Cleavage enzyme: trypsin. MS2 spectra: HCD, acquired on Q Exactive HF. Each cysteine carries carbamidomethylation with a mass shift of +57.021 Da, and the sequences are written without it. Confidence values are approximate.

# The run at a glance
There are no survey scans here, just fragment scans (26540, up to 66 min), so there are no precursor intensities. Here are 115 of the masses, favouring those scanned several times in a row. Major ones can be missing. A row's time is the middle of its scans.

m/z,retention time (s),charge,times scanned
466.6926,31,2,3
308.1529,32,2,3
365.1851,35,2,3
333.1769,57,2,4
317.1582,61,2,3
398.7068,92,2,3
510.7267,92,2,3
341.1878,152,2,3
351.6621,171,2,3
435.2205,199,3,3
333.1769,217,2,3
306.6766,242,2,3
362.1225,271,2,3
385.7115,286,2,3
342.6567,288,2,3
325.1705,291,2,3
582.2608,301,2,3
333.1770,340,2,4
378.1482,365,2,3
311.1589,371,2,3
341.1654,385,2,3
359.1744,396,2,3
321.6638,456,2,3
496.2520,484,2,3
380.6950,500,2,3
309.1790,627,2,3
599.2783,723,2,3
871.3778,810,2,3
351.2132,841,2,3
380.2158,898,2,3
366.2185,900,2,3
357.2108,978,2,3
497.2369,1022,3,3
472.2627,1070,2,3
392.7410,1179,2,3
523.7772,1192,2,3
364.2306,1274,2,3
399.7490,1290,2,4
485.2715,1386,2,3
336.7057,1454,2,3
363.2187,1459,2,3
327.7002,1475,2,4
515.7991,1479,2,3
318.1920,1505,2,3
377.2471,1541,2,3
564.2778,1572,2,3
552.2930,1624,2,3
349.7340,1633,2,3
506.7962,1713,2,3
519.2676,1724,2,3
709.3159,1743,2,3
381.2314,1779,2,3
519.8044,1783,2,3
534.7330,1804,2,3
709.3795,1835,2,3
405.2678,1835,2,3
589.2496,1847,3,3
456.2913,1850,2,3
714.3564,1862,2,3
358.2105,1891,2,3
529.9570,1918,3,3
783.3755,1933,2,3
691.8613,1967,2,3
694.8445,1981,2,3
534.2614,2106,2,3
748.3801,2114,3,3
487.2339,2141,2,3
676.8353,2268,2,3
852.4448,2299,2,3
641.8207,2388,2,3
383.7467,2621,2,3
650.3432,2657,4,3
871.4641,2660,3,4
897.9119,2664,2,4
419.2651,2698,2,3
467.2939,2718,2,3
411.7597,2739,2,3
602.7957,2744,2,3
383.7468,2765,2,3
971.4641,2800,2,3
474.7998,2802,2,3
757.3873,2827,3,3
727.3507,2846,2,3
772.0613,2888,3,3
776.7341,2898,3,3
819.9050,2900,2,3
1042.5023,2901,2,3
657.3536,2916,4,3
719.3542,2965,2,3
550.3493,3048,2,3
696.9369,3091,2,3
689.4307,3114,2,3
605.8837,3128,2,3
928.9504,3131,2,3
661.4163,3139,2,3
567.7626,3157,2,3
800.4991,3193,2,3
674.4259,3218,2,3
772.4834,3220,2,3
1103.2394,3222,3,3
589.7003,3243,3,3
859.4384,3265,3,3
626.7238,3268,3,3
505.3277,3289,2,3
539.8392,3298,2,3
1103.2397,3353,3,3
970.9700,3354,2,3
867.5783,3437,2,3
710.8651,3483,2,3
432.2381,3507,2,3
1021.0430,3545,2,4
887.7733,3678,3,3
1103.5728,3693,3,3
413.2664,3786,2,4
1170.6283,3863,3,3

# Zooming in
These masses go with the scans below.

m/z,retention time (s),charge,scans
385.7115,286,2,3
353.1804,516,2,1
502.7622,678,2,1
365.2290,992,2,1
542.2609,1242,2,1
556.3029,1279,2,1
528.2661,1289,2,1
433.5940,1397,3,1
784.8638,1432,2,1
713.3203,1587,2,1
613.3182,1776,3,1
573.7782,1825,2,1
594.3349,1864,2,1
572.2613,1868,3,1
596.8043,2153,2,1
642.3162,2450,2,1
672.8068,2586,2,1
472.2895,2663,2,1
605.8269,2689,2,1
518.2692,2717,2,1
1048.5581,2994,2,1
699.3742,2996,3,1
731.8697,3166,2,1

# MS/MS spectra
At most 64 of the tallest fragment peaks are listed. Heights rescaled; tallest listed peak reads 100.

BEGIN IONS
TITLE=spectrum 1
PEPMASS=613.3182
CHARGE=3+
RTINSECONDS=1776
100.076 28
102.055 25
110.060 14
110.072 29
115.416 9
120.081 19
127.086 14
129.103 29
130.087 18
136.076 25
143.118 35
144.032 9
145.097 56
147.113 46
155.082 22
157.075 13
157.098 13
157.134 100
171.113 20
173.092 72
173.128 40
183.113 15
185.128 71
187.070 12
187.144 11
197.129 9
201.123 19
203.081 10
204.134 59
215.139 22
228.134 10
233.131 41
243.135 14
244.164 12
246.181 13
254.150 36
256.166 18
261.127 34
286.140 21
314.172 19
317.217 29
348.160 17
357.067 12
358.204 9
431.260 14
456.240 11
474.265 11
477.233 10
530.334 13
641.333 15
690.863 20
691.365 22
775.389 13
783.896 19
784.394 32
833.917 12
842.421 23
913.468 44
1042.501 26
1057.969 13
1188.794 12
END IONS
Call: ATVGEVGNSEHNLVNIGK
Est. probability: 99%
Peak assignments:
147.113  y_1
204.134  y_2
317.217  y_3
431.260  y_4
530.334  y_5
641.333  y_12 2+
690.863  y_13 2+
783.896  y_15 2+
173.092  b_2
129.103  y_1-H2O
130.087  y_1-NH3
775.389  y_15-NH3 2+
155.082  b_2-H2O
254.150  b_3-H2O
145.097  a_2
244.164  a_3
286.140  internal-VGE
102.055  imm E
110.072  imm H
691.365  y_13 2+ 13C
784.394  y_15 2+ 13C

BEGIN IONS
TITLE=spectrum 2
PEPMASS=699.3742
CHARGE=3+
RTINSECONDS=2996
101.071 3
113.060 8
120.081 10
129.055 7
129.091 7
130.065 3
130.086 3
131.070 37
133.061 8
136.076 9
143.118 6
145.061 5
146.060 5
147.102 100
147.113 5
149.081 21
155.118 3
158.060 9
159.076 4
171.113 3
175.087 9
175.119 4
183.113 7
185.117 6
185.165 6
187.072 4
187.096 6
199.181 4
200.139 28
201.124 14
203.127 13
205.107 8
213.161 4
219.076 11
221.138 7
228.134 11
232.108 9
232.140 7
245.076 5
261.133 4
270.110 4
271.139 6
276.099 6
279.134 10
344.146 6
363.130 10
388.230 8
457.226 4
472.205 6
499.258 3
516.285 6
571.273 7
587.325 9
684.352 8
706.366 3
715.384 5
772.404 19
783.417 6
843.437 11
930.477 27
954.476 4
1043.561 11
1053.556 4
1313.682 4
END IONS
Call: NIDEVIVGNVLSAGQAQGVGR
Est. probability: 99%
Peak assignments:
175.119  y_1
232.140  y_2
388.230  y_4
516.285  y_5
587.325  y_6
715.384  y_7
772.404  y_8
843.437  y_9
930.477  y_10
1043.561  y_11
1313.682  y_14
228.134  b_2
472.205  b_4
571.273  b_5
684.352  b_6
783.417  b_7
954.476  b_9
1053.556  b_10
499.258  y_5-NH3
457.226  y_10-NH3 2+
200.139  a_2
271.139  internal-VGN
344.146  internal-DEV
101.071  imm Q

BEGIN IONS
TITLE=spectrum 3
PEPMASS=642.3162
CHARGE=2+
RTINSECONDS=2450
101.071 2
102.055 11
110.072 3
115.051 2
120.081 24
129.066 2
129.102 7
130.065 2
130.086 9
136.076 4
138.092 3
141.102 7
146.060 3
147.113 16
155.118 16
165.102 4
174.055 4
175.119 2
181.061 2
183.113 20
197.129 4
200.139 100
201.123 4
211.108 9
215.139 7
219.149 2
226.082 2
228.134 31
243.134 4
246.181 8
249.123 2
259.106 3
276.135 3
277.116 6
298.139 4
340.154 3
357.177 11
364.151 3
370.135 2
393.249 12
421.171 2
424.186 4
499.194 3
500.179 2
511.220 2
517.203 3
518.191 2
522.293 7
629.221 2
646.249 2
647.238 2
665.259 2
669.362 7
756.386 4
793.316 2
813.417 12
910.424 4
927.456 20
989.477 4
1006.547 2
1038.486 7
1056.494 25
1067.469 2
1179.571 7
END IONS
Call: NLENGSFEFVK
Est. probability: 99%
Peak assignments:
147.113  y_1
246.181  y_2
393.249  y_3
522.293  y_4
669.362  y_5
756.386  y_6
813.417  y_7
927.456  y_8
1056.494  y_9
228.134  b_2
357.177  b_3
129.102  y_1-H2O
130.086  y_1-NH3
910.424  y_8-NH3
1038.486  y_9-H2O
211.108  b_2-NH3
340.154  b_3-NH3
511.220  b_5-NH3
200.139  a_2
215.139  internal-LE-CO
243.134  internal-LE
249.123  internal-FE-CO
259.106  internal-NGS
277.116  internal-FE
364.151  internal-SFE
421.171  internal-GSFE
424.186  internal-FEF
102.055  imm E
120.081  imm F

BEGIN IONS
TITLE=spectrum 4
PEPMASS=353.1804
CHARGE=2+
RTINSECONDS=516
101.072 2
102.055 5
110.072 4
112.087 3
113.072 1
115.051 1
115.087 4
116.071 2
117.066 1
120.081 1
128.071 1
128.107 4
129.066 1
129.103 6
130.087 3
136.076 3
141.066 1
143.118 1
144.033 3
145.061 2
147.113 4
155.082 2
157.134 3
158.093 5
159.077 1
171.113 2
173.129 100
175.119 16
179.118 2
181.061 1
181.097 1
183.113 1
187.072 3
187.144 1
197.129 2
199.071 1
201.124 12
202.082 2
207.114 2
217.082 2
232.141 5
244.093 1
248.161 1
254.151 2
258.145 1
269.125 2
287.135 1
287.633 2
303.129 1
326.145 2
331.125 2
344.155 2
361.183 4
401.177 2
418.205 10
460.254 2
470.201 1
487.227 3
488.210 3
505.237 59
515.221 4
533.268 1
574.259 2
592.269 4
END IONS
Call: SLSGGER
Est. probability: 95%
Peak assignments:
175.119  y_1
361.183  y_3
418.205  y_4
505.237  y_5
201.124  b_2
158.093  y_1-NH3
287.135  y_2-NH3
344.155  y_3-NH3
401.177  y_4-NH3
487.227  y_5-H2O
488.210  y_5-NH3
183.113  b_2-H2O
173.129  a_2
115.051  internal-GG
117.066  internal-SG-CO
145.061  internal-SG
159.077  internal-GE-CO
187.072  internal-GE
202.082  internal-SGG
244.093  internal-GGE
258.145  internal-LSG
331.125  internal-SGGE
102.055  imm E
112.087  imm R-NH3

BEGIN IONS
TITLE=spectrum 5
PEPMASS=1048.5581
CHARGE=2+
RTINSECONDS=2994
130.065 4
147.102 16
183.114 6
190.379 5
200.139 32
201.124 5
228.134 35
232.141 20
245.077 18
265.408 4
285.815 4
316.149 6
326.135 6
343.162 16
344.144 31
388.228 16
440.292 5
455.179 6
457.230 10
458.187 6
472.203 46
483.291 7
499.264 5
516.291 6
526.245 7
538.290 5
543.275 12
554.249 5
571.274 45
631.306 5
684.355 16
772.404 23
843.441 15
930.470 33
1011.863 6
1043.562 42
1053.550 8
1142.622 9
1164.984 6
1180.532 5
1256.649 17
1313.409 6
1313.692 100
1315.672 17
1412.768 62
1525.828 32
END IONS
Same neutral mass as scan 2, at another charge and at about the same time. The peaks in common include that scan's y_2, y_4, y_5, y_8, y_9, y_10, y_11 and y_14.
Call: NIDEVIVGNVLSAGQAQGVGR
Est. probability: 99%
Peak assignments:
232.141  y_2
388.228  y_4
516.291  y_5
772.404  y_8
843.441  y_9
930.470  y_10
1043.562  y_11
1142.622  y_12
1256.649  y_13
1313.692  y_14
1412.768  y_15
1525.828  y_16
228.134  b_2
343.162  b_3
472.203  b_4
571.274  b_5
684.355  b_6
1053.550  b_10
499.264  y_5-NH3
457.230  y_10-NH3 2+
326.135  b_3-NH3
455.179  b_4-NH3
554.249  b_5-NH3
200.139  a_2
543.275  a_5
183.114  internal-LS-H2O
201.124  internal-LS
245.077  internal-DE
344.144  internal-DEV

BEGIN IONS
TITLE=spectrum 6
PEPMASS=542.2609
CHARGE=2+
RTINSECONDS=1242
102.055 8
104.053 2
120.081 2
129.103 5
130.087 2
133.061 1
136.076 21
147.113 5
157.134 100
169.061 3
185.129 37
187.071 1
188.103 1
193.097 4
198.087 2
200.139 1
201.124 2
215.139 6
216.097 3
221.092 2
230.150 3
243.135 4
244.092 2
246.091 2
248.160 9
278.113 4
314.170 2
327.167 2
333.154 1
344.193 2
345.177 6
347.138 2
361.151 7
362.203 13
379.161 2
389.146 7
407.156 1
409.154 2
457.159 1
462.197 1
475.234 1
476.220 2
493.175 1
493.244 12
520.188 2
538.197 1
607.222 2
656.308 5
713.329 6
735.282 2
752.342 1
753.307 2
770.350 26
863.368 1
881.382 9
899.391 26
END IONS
Call: ALEGGYMNTK
Est. probability: 99%
Peak assignments:
147.113  y_1
248.160  y_2
362.203  y_3
493.244  y_4
656.308  y_5
713.329  y_6
770.350  y_7
899.391  y_8
185.129  b_2
314.170  b_3
129.103  y_1-H2O
130.087  y_1-NH3
230.150  y_2-H2O
344.193  y_3-H2O
345.177  y_3-NH3
475.234  y_4-H2O
476.220  y_4-NH3
752.342  y_7-H2O
881.382  y_8-H2O
157.134  a_2
169.061  internal-EG-H2O
187.071  internal-EG
188.103  internal-NT-CO
193.097  internal-GY-CO
198.087  internal-NT-H2O
215.139  internal-LE-CO
216.097  internal-NT
221.092  internal-GY
243.135  internal-LE
244.092  internal-EGG
246.091  internal-MN
278.113  internal-GGY
347.138  internal-MNT
407.156  internal-EGGY
409.154  internal-YMN
102.055  imm E
104.053  imm M
136.076  imm Y

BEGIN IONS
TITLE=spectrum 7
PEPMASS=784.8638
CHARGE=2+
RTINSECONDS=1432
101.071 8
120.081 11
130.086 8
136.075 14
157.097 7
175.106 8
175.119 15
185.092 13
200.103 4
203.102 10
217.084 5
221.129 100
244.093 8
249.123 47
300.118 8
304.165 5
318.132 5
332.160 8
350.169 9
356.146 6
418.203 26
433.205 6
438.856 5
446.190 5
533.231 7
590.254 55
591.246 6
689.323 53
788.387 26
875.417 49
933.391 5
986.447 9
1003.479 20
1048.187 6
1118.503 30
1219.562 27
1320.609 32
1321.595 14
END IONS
Call: TFTTDQSVVGDNER
Est. probability: 99%
Peak assignments:
175.119  y_1
304.165  y_2
418.203  y_3
533.231  y_4
590.254  y_5
689.323  y_6
788.387  y_7
875.417  y_8
1003.479  y_9
1118.503  y_10
1219.562  y_11
1320.609  y_12
249.123  b_2
350.169  b_3
986.447  y_9-NH3
332.160  b_3-H2O
433.205  b_4-H2O
221.129  a_2
157.097  internal-VG
175.106  internal-TT-CO
185.092  internal-TT-H2O
203.102  internal-TT
217.084  internal-TD
244.093  internal-DQ
300.118  internal-TTD-H2O
318.132  internal-TTD
446.190  internal-TTDQ
101.071  imm Q
120.081  imm F

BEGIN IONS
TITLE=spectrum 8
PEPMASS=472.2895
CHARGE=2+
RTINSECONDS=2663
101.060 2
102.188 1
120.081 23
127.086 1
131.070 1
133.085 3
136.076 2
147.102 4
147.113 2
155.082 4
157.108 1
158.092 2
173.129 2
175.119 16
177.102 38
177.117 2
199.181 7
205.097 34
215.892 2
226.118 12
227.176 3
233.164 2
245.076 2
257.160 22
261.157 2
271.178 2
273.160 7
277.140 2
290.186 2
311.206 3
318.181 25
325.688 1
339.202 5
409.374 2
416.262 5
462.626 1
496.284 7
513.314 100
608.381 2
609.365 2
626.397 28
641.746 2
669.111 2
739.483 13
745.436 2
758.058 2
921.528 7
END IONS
Call: GFILPGAIR
Est. probability: 99%
Peak assignments:
175.119  y_1
416.262  y_4
513.314  y_5
257.160  y_5 2+
626.397  y_6
739.483  y_7
205.097  b_2
318.181  b_3
157.108  y_1-H2O
158.092  y_1-NH3
271.178  y_2-NH3
496.284  y_5-NH3
177.102  a_2
290.186  a_3
127.086  internal-PG-CO
155.082  internal-PG
199.181  internal-IL-CO
226.118  internal-PGA
227.176  internal-IL
339.202  internal-LPGA
120.081  imm F

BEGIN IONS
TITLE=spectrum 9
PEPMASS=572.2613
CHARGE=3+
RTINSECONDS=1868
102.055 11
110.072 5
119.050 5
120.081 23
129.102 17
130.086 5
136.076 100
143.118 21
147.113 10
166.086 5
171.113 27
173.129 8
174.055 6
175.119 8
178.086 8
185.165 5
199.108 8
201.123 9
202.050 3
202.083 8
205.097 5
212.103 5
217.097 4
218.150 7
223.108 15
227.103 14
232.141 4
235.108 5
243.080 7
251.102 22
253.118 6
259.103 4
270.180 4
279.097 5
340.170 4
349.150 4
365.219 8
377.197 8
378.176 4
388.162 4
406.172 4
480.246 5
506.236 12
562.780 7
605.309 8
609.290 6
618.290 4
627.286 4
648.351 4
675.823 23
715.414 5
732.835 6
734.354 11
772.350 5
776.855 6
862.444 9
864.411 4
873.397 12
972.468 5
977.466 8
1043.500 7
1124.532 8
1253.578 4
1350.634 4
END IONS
Call: YSNPEFDKEVEMAR
Est. probability: 99%
Peak assignments:
175.119  y_1
377.197  y_3
506.236  y_4
605.309  y_5
734.354  y_6
862.444  y_7
977.466  y_8
1124.532  y_9
562.780  y_9 2+
1253.578  y_10
627.286  y_10 2+
1350.634  y_11
675.823  y_11 2+
732.835  y_12 2+
251.102  b_2
618.290  y_10-H2O 2+
223.108  a_2
199.108  internal-PE-CO
202.083  internal-SN
212.103  internal-NP
227.103  internal-PE
102.055  imm E
120.081  imm F
136.076  imm Y

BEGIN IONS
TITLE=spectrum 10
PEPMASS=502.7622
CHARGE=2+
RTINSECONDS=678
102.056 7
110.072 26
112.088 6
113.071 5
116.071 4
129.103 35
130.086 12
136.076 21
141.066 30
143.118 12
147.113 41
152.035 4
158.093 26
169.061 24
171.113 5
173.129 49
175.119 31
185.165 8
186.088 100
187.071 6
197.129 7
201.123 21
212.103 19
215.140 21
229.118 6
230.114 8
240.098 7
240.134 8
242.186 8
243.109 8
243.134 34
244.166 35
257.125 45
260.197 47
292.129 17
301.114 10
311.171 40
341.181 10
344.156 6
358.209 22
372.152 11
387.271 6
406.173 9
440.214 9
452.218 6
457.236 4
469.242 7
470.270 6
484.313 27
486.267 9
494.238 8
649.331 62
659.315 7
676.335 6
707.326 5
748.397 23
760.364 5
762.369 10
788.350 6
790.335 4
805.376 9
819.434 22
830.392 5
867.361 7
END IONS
Call: ANAVYQNPK
Est. probability: 99%
Peak assignments:
147.113  y_1
244.166  y_2
358.209  y_3
486.267  y_4
649.331  y_5
748.397  y_6
819.434  y_7
186.088  b_2
257.125  b_3
129.103  y_1-H2O
130.086  y_1-NH3
341.181  y_3-NH3
469.242  y_4-NH3
169.061  b_2-NH3
240.098  b_3-NH3
158.093  a_2
143.118  internal-AV-CO
171.113  internal-AV
212.103  internal-NP
243.109  internal-QN
292.129  internal-YQ
406.173  internal-YQN
136.076  imm Y

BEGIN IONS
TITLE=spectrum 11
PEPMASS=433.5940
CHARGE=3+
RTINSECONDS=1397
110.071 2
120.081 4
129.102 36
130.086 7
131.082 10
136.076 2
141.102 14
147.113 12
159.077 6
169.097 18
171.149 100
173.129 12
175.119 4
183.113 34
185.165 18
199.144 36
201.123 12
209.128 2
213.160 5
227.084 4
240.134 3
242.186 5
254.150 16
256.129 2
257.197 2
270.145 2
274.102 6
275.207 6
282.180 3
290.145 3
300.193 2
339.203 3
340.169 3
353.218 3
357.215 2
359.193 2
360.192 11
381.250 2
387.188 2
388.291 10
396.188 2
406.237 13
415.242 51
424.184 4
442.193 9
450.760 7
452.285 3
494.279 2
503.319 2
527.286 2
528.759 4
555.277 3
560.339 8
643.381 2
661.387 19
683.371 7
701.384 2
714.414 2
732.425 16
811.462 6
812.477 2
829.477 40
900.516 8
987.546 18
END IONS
Call: VVLSAAATAAPSLK
Est. probability: 90%
Peak assignments:
147.113  y_1
829.477  y_9
415.242  y_9 2+
900.516  y_10
450.760  y_10 2+
987.546  y_11
494.279  y_11 2+
199.144  b_2
129.102  y_1-H2O
130.086  y_1-NH3
242.186  y_2-H2O
811.462  y_9-H2O
406.237  y_9-H2O 2+
381.250  b_4-H2O
452.285  b_5-H2O
171.149  a_2
131.082  internal-SA-CO
141.102  internal-AP-CO
159.077  internal-SA
169.097  internal-AP
173.129  internal-LS-CO
183.113  internal-LS-H2O
185.165  internal-VL-CO
201.123  internal-LS
213.160  internal-VL
240.134  internal-AAP
256.129  internal-APS
282.180  internal-VLS-H2O
300.193  internal-VLS

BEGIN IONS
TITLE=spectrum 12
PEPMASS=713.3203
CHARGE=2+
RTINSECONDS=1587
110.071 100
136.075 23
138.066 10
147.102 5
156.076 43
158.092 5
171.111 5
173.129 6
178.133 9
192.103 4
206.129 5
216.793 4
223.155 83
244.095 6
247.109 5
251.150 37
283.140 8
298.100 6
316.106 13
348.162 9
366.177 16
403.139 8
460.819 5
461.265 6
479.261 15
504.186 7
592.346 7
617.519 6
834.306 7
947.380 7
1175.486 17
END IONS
Call: HIDLLSDQTSCH
Est. probability: 90%
Peak assignments:
156.076  y_1
316.106  y_2
403.139  y_3
504.186  y_4
834.306  y_7
947.380  y_8
251.150  b_2
366.177  b_3
479.261  b_4
592.346  b_5
138.066  y_1-H2O
348.162  b_3-H2O
223.155  a_2
110.071  imm H

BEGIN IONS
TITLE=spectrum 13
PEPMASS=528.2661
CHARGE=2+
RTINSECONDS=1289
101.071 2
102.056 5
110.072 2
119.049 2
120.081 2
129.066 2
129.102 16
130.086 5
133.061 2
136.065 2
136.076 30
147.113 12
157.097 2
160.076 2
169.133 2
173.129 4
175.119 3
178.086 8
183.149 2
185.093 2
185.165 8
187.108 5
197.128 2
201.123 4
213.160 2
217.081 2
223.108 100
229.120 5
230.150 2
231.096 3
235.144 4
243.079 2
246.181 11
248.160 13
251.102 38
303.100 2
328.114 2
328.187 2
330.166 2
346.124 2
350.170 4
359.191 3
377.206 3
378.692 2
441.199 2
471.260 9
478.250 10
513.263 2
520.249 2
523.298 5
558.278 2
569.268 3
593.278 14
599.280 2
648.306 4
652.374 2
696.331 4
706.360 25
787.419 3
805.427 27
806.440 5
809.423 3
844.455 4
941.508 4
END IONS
Call: SYVIDTETK
Est. probability: 99%
Peak assignments:
147.113  y_1
248.160  y_2
377.206  y_3
478.250  y_4
593.278  y_5
706.360  y_6
805.427  y_7
251.102  b_2
350.170  b_3
129.102  y_1-H2O
130.086  y_1-NH3
230.150  y_2-H2O
359.191  y_3-H2O
787.419  y_7-H2O
223.108  a_2
185.165  internal-VI-CO
201.123  internal-ID-CO
213.160  internal-VI
217.081  internal-DT
229.120  internal-ID
231.096  internal-TE
328.114  internal-DTE-H2O
328.187  internal-VID
330.166  internal-IDT
346.124  internal-DTE
102.056  imm E
136.076  imm Y

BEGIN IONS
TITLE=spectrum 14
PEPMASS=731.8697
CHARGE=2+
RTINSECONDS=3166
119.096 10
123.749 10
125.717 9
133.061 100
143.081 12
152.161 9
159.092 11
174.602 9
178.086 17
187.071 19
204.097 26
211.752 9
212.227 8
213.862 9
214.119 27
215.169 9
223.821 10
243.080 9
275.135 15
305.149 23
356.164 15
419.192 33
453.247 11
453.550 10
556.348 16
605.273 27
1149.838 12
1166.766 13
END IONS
Call: no confident match

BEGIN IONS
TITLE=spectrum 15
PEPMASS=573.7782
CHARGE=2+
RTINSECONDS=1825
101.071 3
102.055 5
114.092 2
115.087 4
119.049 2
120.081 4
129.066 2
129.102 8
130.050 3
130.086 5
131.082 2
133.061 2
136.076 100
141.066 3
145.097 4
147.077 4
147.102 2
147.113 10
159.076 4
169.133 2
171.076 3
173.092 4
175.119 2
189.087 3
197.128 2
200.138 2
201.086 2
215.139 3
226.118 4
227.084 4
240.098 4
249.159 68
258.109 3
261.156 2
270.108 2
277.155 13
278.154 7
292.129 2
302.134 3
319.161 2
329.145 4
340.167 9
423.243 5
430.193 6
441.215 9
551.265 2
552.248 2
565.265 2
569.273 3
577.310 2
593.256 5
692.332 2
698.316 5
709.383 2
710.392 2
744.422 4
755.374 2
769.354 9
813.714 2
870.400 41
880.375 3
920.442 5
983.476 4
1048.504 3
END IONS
Call: YITAEQYMK
Est. probability: 99%
Peak assignments:
147.113  y_1
278.154  y_2
441.215  y_3
569.273  y_4
698.316  y_5
769.354  y_6
870.400  y_7
983.476  y_8
277.155  b_2
129.102  y_1-H2O
130.086  y_1-NH3
551.265  y_4-H2O
552.248  y_4-NH3
249.159  a_2
565.265  precursor-NH3 2+
145.097  internal-TA-CO
173.092  internal-TA
197.128  internal-IT-H2O
201.086  internal-AE
215.139  internal-IT
240.098  internal-EQ-H2O
258.109  internal-EQ
292.129  internal-QY
302.134  internal-TAE
329.145  internal-AEQ
430.193  internal-TAEQ
101.071  imm Q
102.055  imm E
136.076  imm Y

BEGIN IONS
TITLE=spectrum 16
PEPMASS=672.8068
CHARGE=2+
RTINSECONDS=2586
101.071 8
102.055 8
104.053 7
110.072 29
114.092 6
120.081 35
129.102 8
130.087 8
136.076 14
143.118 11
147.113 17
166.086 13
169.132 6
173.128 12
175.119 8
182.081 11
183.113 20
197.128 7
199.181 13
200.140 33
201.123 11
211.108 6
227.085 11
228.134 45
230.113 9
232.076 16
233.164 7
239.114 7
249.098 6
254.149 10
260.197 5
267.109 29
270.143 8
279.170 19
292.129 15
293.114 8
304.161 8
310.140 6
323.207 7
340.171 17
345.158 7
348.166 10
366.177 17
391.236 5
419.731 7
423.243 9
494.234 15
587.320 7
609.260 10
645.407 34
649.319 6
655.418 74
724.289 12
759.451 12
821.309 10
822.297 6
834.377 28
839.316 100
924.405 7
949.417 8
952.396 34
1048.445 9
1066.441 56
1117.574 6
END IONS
Call: HEVQDDDINLF
Est. probability: 99%
Peak assignments:
166.086  y_1
279.170  y_2
267.109  b_2
366.177  b_3
494.234  b_4
609.260  b_5
724.289  b_6
839.316  b_7
952.396  b_8
1066.441  b_9
249.098  b_2-H2O
348.166  b_3-H2O
821.309  b_7-H2O
239.114  a_2
924.405  a_8
200.140  internal-VQ-CO
228.134  internal-VQ
101.071  imm Q
102.055  imm E
110.072  imm H
120.081  imm F

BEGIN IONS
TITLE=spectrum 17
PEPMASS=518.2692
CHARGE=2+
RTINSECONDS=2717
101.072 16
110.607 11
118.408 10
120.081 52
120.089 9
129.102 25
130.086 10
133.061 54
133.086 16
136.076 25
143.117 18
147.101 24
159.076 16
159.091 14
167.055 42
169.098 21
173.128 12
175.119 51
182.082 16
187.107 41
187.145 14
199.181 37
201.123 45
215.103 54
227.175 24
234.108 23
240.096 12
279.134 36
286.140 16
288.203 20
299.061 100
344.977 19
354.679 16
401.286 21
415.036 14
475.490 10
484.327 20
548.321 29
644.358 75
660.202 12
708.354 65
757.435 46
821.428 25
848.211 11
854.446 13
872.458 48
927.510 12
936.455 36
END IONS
Call: VDICM[Oxidation]LLR
Est. probability: 99%
Peak assignments:
175.119  y_1
288.203  y_2
401.286  y_3
548.321  y_4
708.354  y_5
354.679  y_5 2+
821.428  y_6
936.455  y_7
215.103  b_2
757.435  y_6-CH4SO
872.458  y_7-CH4SO
187.107  a_2

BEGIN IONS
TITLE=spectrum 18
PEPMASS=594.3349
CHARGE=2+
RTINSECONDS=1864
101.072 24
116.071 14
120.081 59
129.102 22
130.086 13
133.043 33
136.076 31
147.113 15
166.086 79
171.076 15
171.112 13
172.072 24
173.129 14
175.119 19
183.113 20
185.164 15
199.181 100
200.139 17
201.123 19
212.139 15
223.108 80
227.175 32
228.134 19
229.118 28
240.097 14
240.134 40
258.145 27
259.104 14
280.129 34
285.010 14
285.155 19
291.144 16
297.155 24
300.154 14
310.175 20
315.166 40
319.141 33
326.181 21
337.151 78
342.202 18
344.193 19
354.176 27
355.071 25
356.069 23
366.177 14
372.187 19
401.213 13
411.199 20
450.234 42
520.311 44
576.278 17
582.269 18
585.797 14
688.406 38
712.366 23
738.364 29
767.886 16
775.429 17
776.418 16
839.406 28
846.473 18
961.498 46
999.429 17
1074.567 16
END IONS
Call: ILDASPAPIYK
Est. probability: 99%
Peak assignments:
147.113  y_1
310.175  y_2
520.311  y_4
688.406  y_6
775.429  y_7
846.473  y_8
961.498  y_9
227.175  b_2
342.202  b_3
129.102  y_1-H2O
130.086  y_1-NH3
199.181  a_2
300.154  internal-LDA
136.076  imm Y

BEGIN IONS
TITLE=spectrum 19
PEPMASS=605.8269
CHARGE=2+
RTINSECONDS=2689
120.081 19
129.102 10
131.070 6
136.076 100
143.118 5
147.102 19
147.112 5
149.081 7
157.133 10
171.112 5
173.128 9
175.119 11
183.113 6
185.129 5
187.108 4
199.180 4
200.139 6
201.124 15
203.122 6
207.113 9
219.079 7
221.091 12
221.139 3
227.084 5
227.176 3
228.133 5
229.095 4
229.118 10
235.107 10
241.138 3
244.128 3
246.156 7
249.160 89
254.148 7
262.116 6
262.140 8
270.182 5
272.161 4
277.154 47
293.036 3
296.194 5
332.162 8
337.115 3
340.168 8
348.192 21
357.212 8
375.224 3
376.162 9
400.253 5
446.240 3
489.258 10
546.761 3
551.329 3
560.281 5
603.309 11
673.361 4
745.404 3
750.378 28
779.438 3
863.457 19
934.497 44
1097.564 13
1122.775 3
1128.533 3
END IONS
Call: IYALFNNIDK
Est. probability: 99%
Peak assignments:
147.112  y_1
262.140  y_2
375.224  y_3
603.309  y_5
750.378  y_6
863.457  y_7
934.497  y_8
1097.564  y_9
277.154  b_2
348.192  b_3
129.102  y_1-H2O
244.128  y_2-H2O
357.212  y_3-H2O
249.160  a_2
157.133  internal-AL-CO
185.129  internal-AL
200.139  internal-NI-CO
201.124  internal-ID-CO
207.113  internal-YA-CO
228.133  internal-NI
229.095  internal-NN
229.118  internal-ID
235.107  internal-YA
262.116  internal-FN
376.162  internal-FNN
446.240  internal-ALFN
120.081  imm F
136.076  imm Y

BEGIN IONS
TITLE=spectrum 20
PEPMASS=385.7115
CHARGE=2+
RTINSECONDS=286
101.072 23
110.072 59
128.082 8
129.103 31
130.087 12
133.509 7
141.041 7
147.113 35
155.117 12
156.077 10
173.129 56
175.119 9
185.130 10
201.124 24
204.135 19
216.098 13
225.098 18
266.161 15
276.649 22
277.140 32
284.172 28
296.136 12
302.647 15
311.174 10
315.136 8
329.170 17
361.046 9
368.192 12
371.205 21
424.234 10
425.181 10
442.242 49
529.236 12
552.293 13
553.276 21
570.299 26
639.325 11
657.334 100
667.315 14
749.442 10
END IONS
Call: LSQASHK
Est. probability: 99%
Peak assignments:
147.113  y_1
284.172  y_2
371.205  y_3
442.242  y_4
570.299  y_5
657.334  y_6
329.170  y_6 2+
201.124  b_2
129.103  y_1-H2O
130.087  y_1-NH3
266.161  y_2-H2O
424.234  y_4-H2O
552.293  y_5-H2O
553.276  y_5-NH3
276.649  y_5-H2O 2+
277.140  y_5-NH3 2+
639.325  y_6-H2O
311.174  b_3-H2O
173.129  a_2
216.098  internal-SQ
225.098  internal-SH
296.136  internal-ASH
101.072  imm Q
110.072  imm H

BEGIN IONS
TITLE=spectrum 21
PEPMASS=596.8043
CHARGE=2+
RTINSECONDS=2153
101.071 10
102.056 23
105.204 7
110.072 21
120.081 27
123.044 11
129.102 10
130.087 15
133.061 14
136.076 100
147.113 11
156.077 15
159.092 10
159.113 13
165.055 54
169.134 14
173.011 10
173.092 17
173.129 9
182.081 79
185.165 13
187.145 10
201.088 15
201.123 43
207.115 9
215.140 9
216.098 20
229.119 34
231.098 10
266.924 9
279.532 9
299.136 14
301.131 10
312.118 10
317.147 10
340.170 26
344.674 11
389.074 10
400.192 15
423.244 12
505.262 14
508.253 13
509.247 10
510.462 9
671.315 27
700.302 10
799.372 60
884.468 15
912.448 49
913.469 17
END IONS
Call: VEAAHYQLVY
Est. probability: 99%
Peak assignments:
182.081  y_1
229.119  b_2
508.253  b_5
671.315  b_6
799.372  b_7
400.192  b_7 2+
912.448  b_8
505.262  y_4-NH3
201.123  a_2
884.468  a_8
173.092  internal-EA-CO
201.088  internal-EA
301.131  internal-HY
101.071  imm Q
102.056  imm E
110.072  imm H
136.076  imm Y

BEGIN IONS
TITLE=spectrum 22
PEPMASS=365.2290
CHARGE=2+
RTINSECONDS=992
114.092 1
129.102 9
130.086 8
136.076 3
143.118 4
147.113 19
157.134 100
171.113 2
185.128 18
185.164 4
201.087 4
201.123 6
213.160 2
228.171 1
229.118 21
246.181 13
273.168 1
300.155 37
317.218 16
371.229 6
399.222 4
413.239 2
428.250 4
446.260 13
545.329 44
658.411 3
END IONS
Call: AIVEAVK
Est. probability: 99%
Peak assignments:
147.113  y_1
246.181  y_2
317.218  y_3
446.260  y_4
545.329  y_5
273.168  y_5 2+
658.411  y_6
185.128  b_2
413.239  b_4
129.102  y_1-H2O
130.086  y_1-NH3
228.171  y_2-H2O
428.250  y_4-H2O
157.134  a_2
143.118  internal-AV-CO
171.113  internal-AV
185.164  internal-IV-CO
201.087  internal-EA
201.123  internal-VE-CO
213.160  internal-IV
229.118  internal-VE
300.155  internal-VEA
399.222  internal-VEAV

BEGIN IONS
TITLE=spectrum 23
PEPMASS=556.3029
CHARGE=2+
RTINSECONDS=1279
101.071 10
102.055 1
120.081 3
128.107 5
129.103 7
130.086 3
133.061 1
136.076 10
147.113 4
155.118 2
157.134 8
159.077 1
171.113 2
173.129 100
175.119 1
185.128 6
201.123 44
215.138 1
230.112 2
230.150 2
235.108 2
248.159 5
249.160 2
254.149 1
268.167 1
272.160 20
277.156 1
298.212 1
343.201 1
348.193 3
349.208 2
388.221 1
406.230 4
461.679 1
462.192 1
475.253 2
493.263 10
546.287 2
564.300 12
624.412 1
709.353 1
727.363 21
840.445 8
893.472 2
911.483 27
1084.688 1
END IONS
Call: TVALYASGTTK
Est. probability: 99%
Peak assignments:
147.113  y_1
248.159  y_2
349.208  y_3
406.230  y_4
493.263  y_5
564.300  y_6
727.363  y_7
840.445  y_8
911.483  y_9
201.123  b_2
272.160  b_3
129.103  y_1-H2O
130.086  y_1-NH3
230.150  y_2-H2O
388.221  y_4-H2O
475.253  y_5-H2O
546.287  y_6-H2O
709.353  y_7-H2O
893.472  y_9-H2O
254.149  b_3-H2O
173.129  a_2
157.134  internal-AL-CO
159.077  internal-AS
171.113  internal-VA
185.128  internal-AL
235.108  internal-YA
249.160  internal-LY-CO
277.156  internal-LY
348.193  internal-ALY
136.076  imm Y

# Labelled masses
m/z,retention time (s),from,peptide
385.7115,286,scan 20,LSQASHK
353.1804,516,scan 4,SLSGGER
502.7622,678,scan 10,ANAVYQNPK
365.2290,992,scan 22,AIVEAVK
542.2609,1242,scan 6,ALEGGYMNTK
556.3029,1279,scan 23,TVALYASGTTK
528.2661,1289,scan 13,SYVIDTETK
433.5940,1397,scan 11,VVLSAAATAAPSLK
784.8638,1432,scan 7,TFTTDQSVVGDNER
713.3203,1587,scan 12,HIDLLSDQTSCH
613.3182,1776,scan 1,ATVGEVGNSEHNLVNIGK
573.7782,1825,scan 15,YITAEQYMK
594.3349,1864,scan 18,ILDASPAPIYK
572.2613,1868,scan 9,YSNPEFDKEVEMAR
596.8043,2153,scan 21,VEAAHYQLVY
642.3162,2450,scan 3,NLENGSFEFVK
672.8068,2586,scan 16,HEVQDDDINLF
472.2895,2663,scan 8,GFILPGAIR
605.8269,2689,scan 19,IYALFNNIDK
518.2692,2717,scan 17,VDICM[Oxidation]LLR
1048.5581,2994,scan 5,NIDEVIVGNVLSAGQAQGVGR
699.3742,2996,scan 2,NIDEVIVGNVLSAGQAQGVGR
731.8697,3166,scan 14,unknown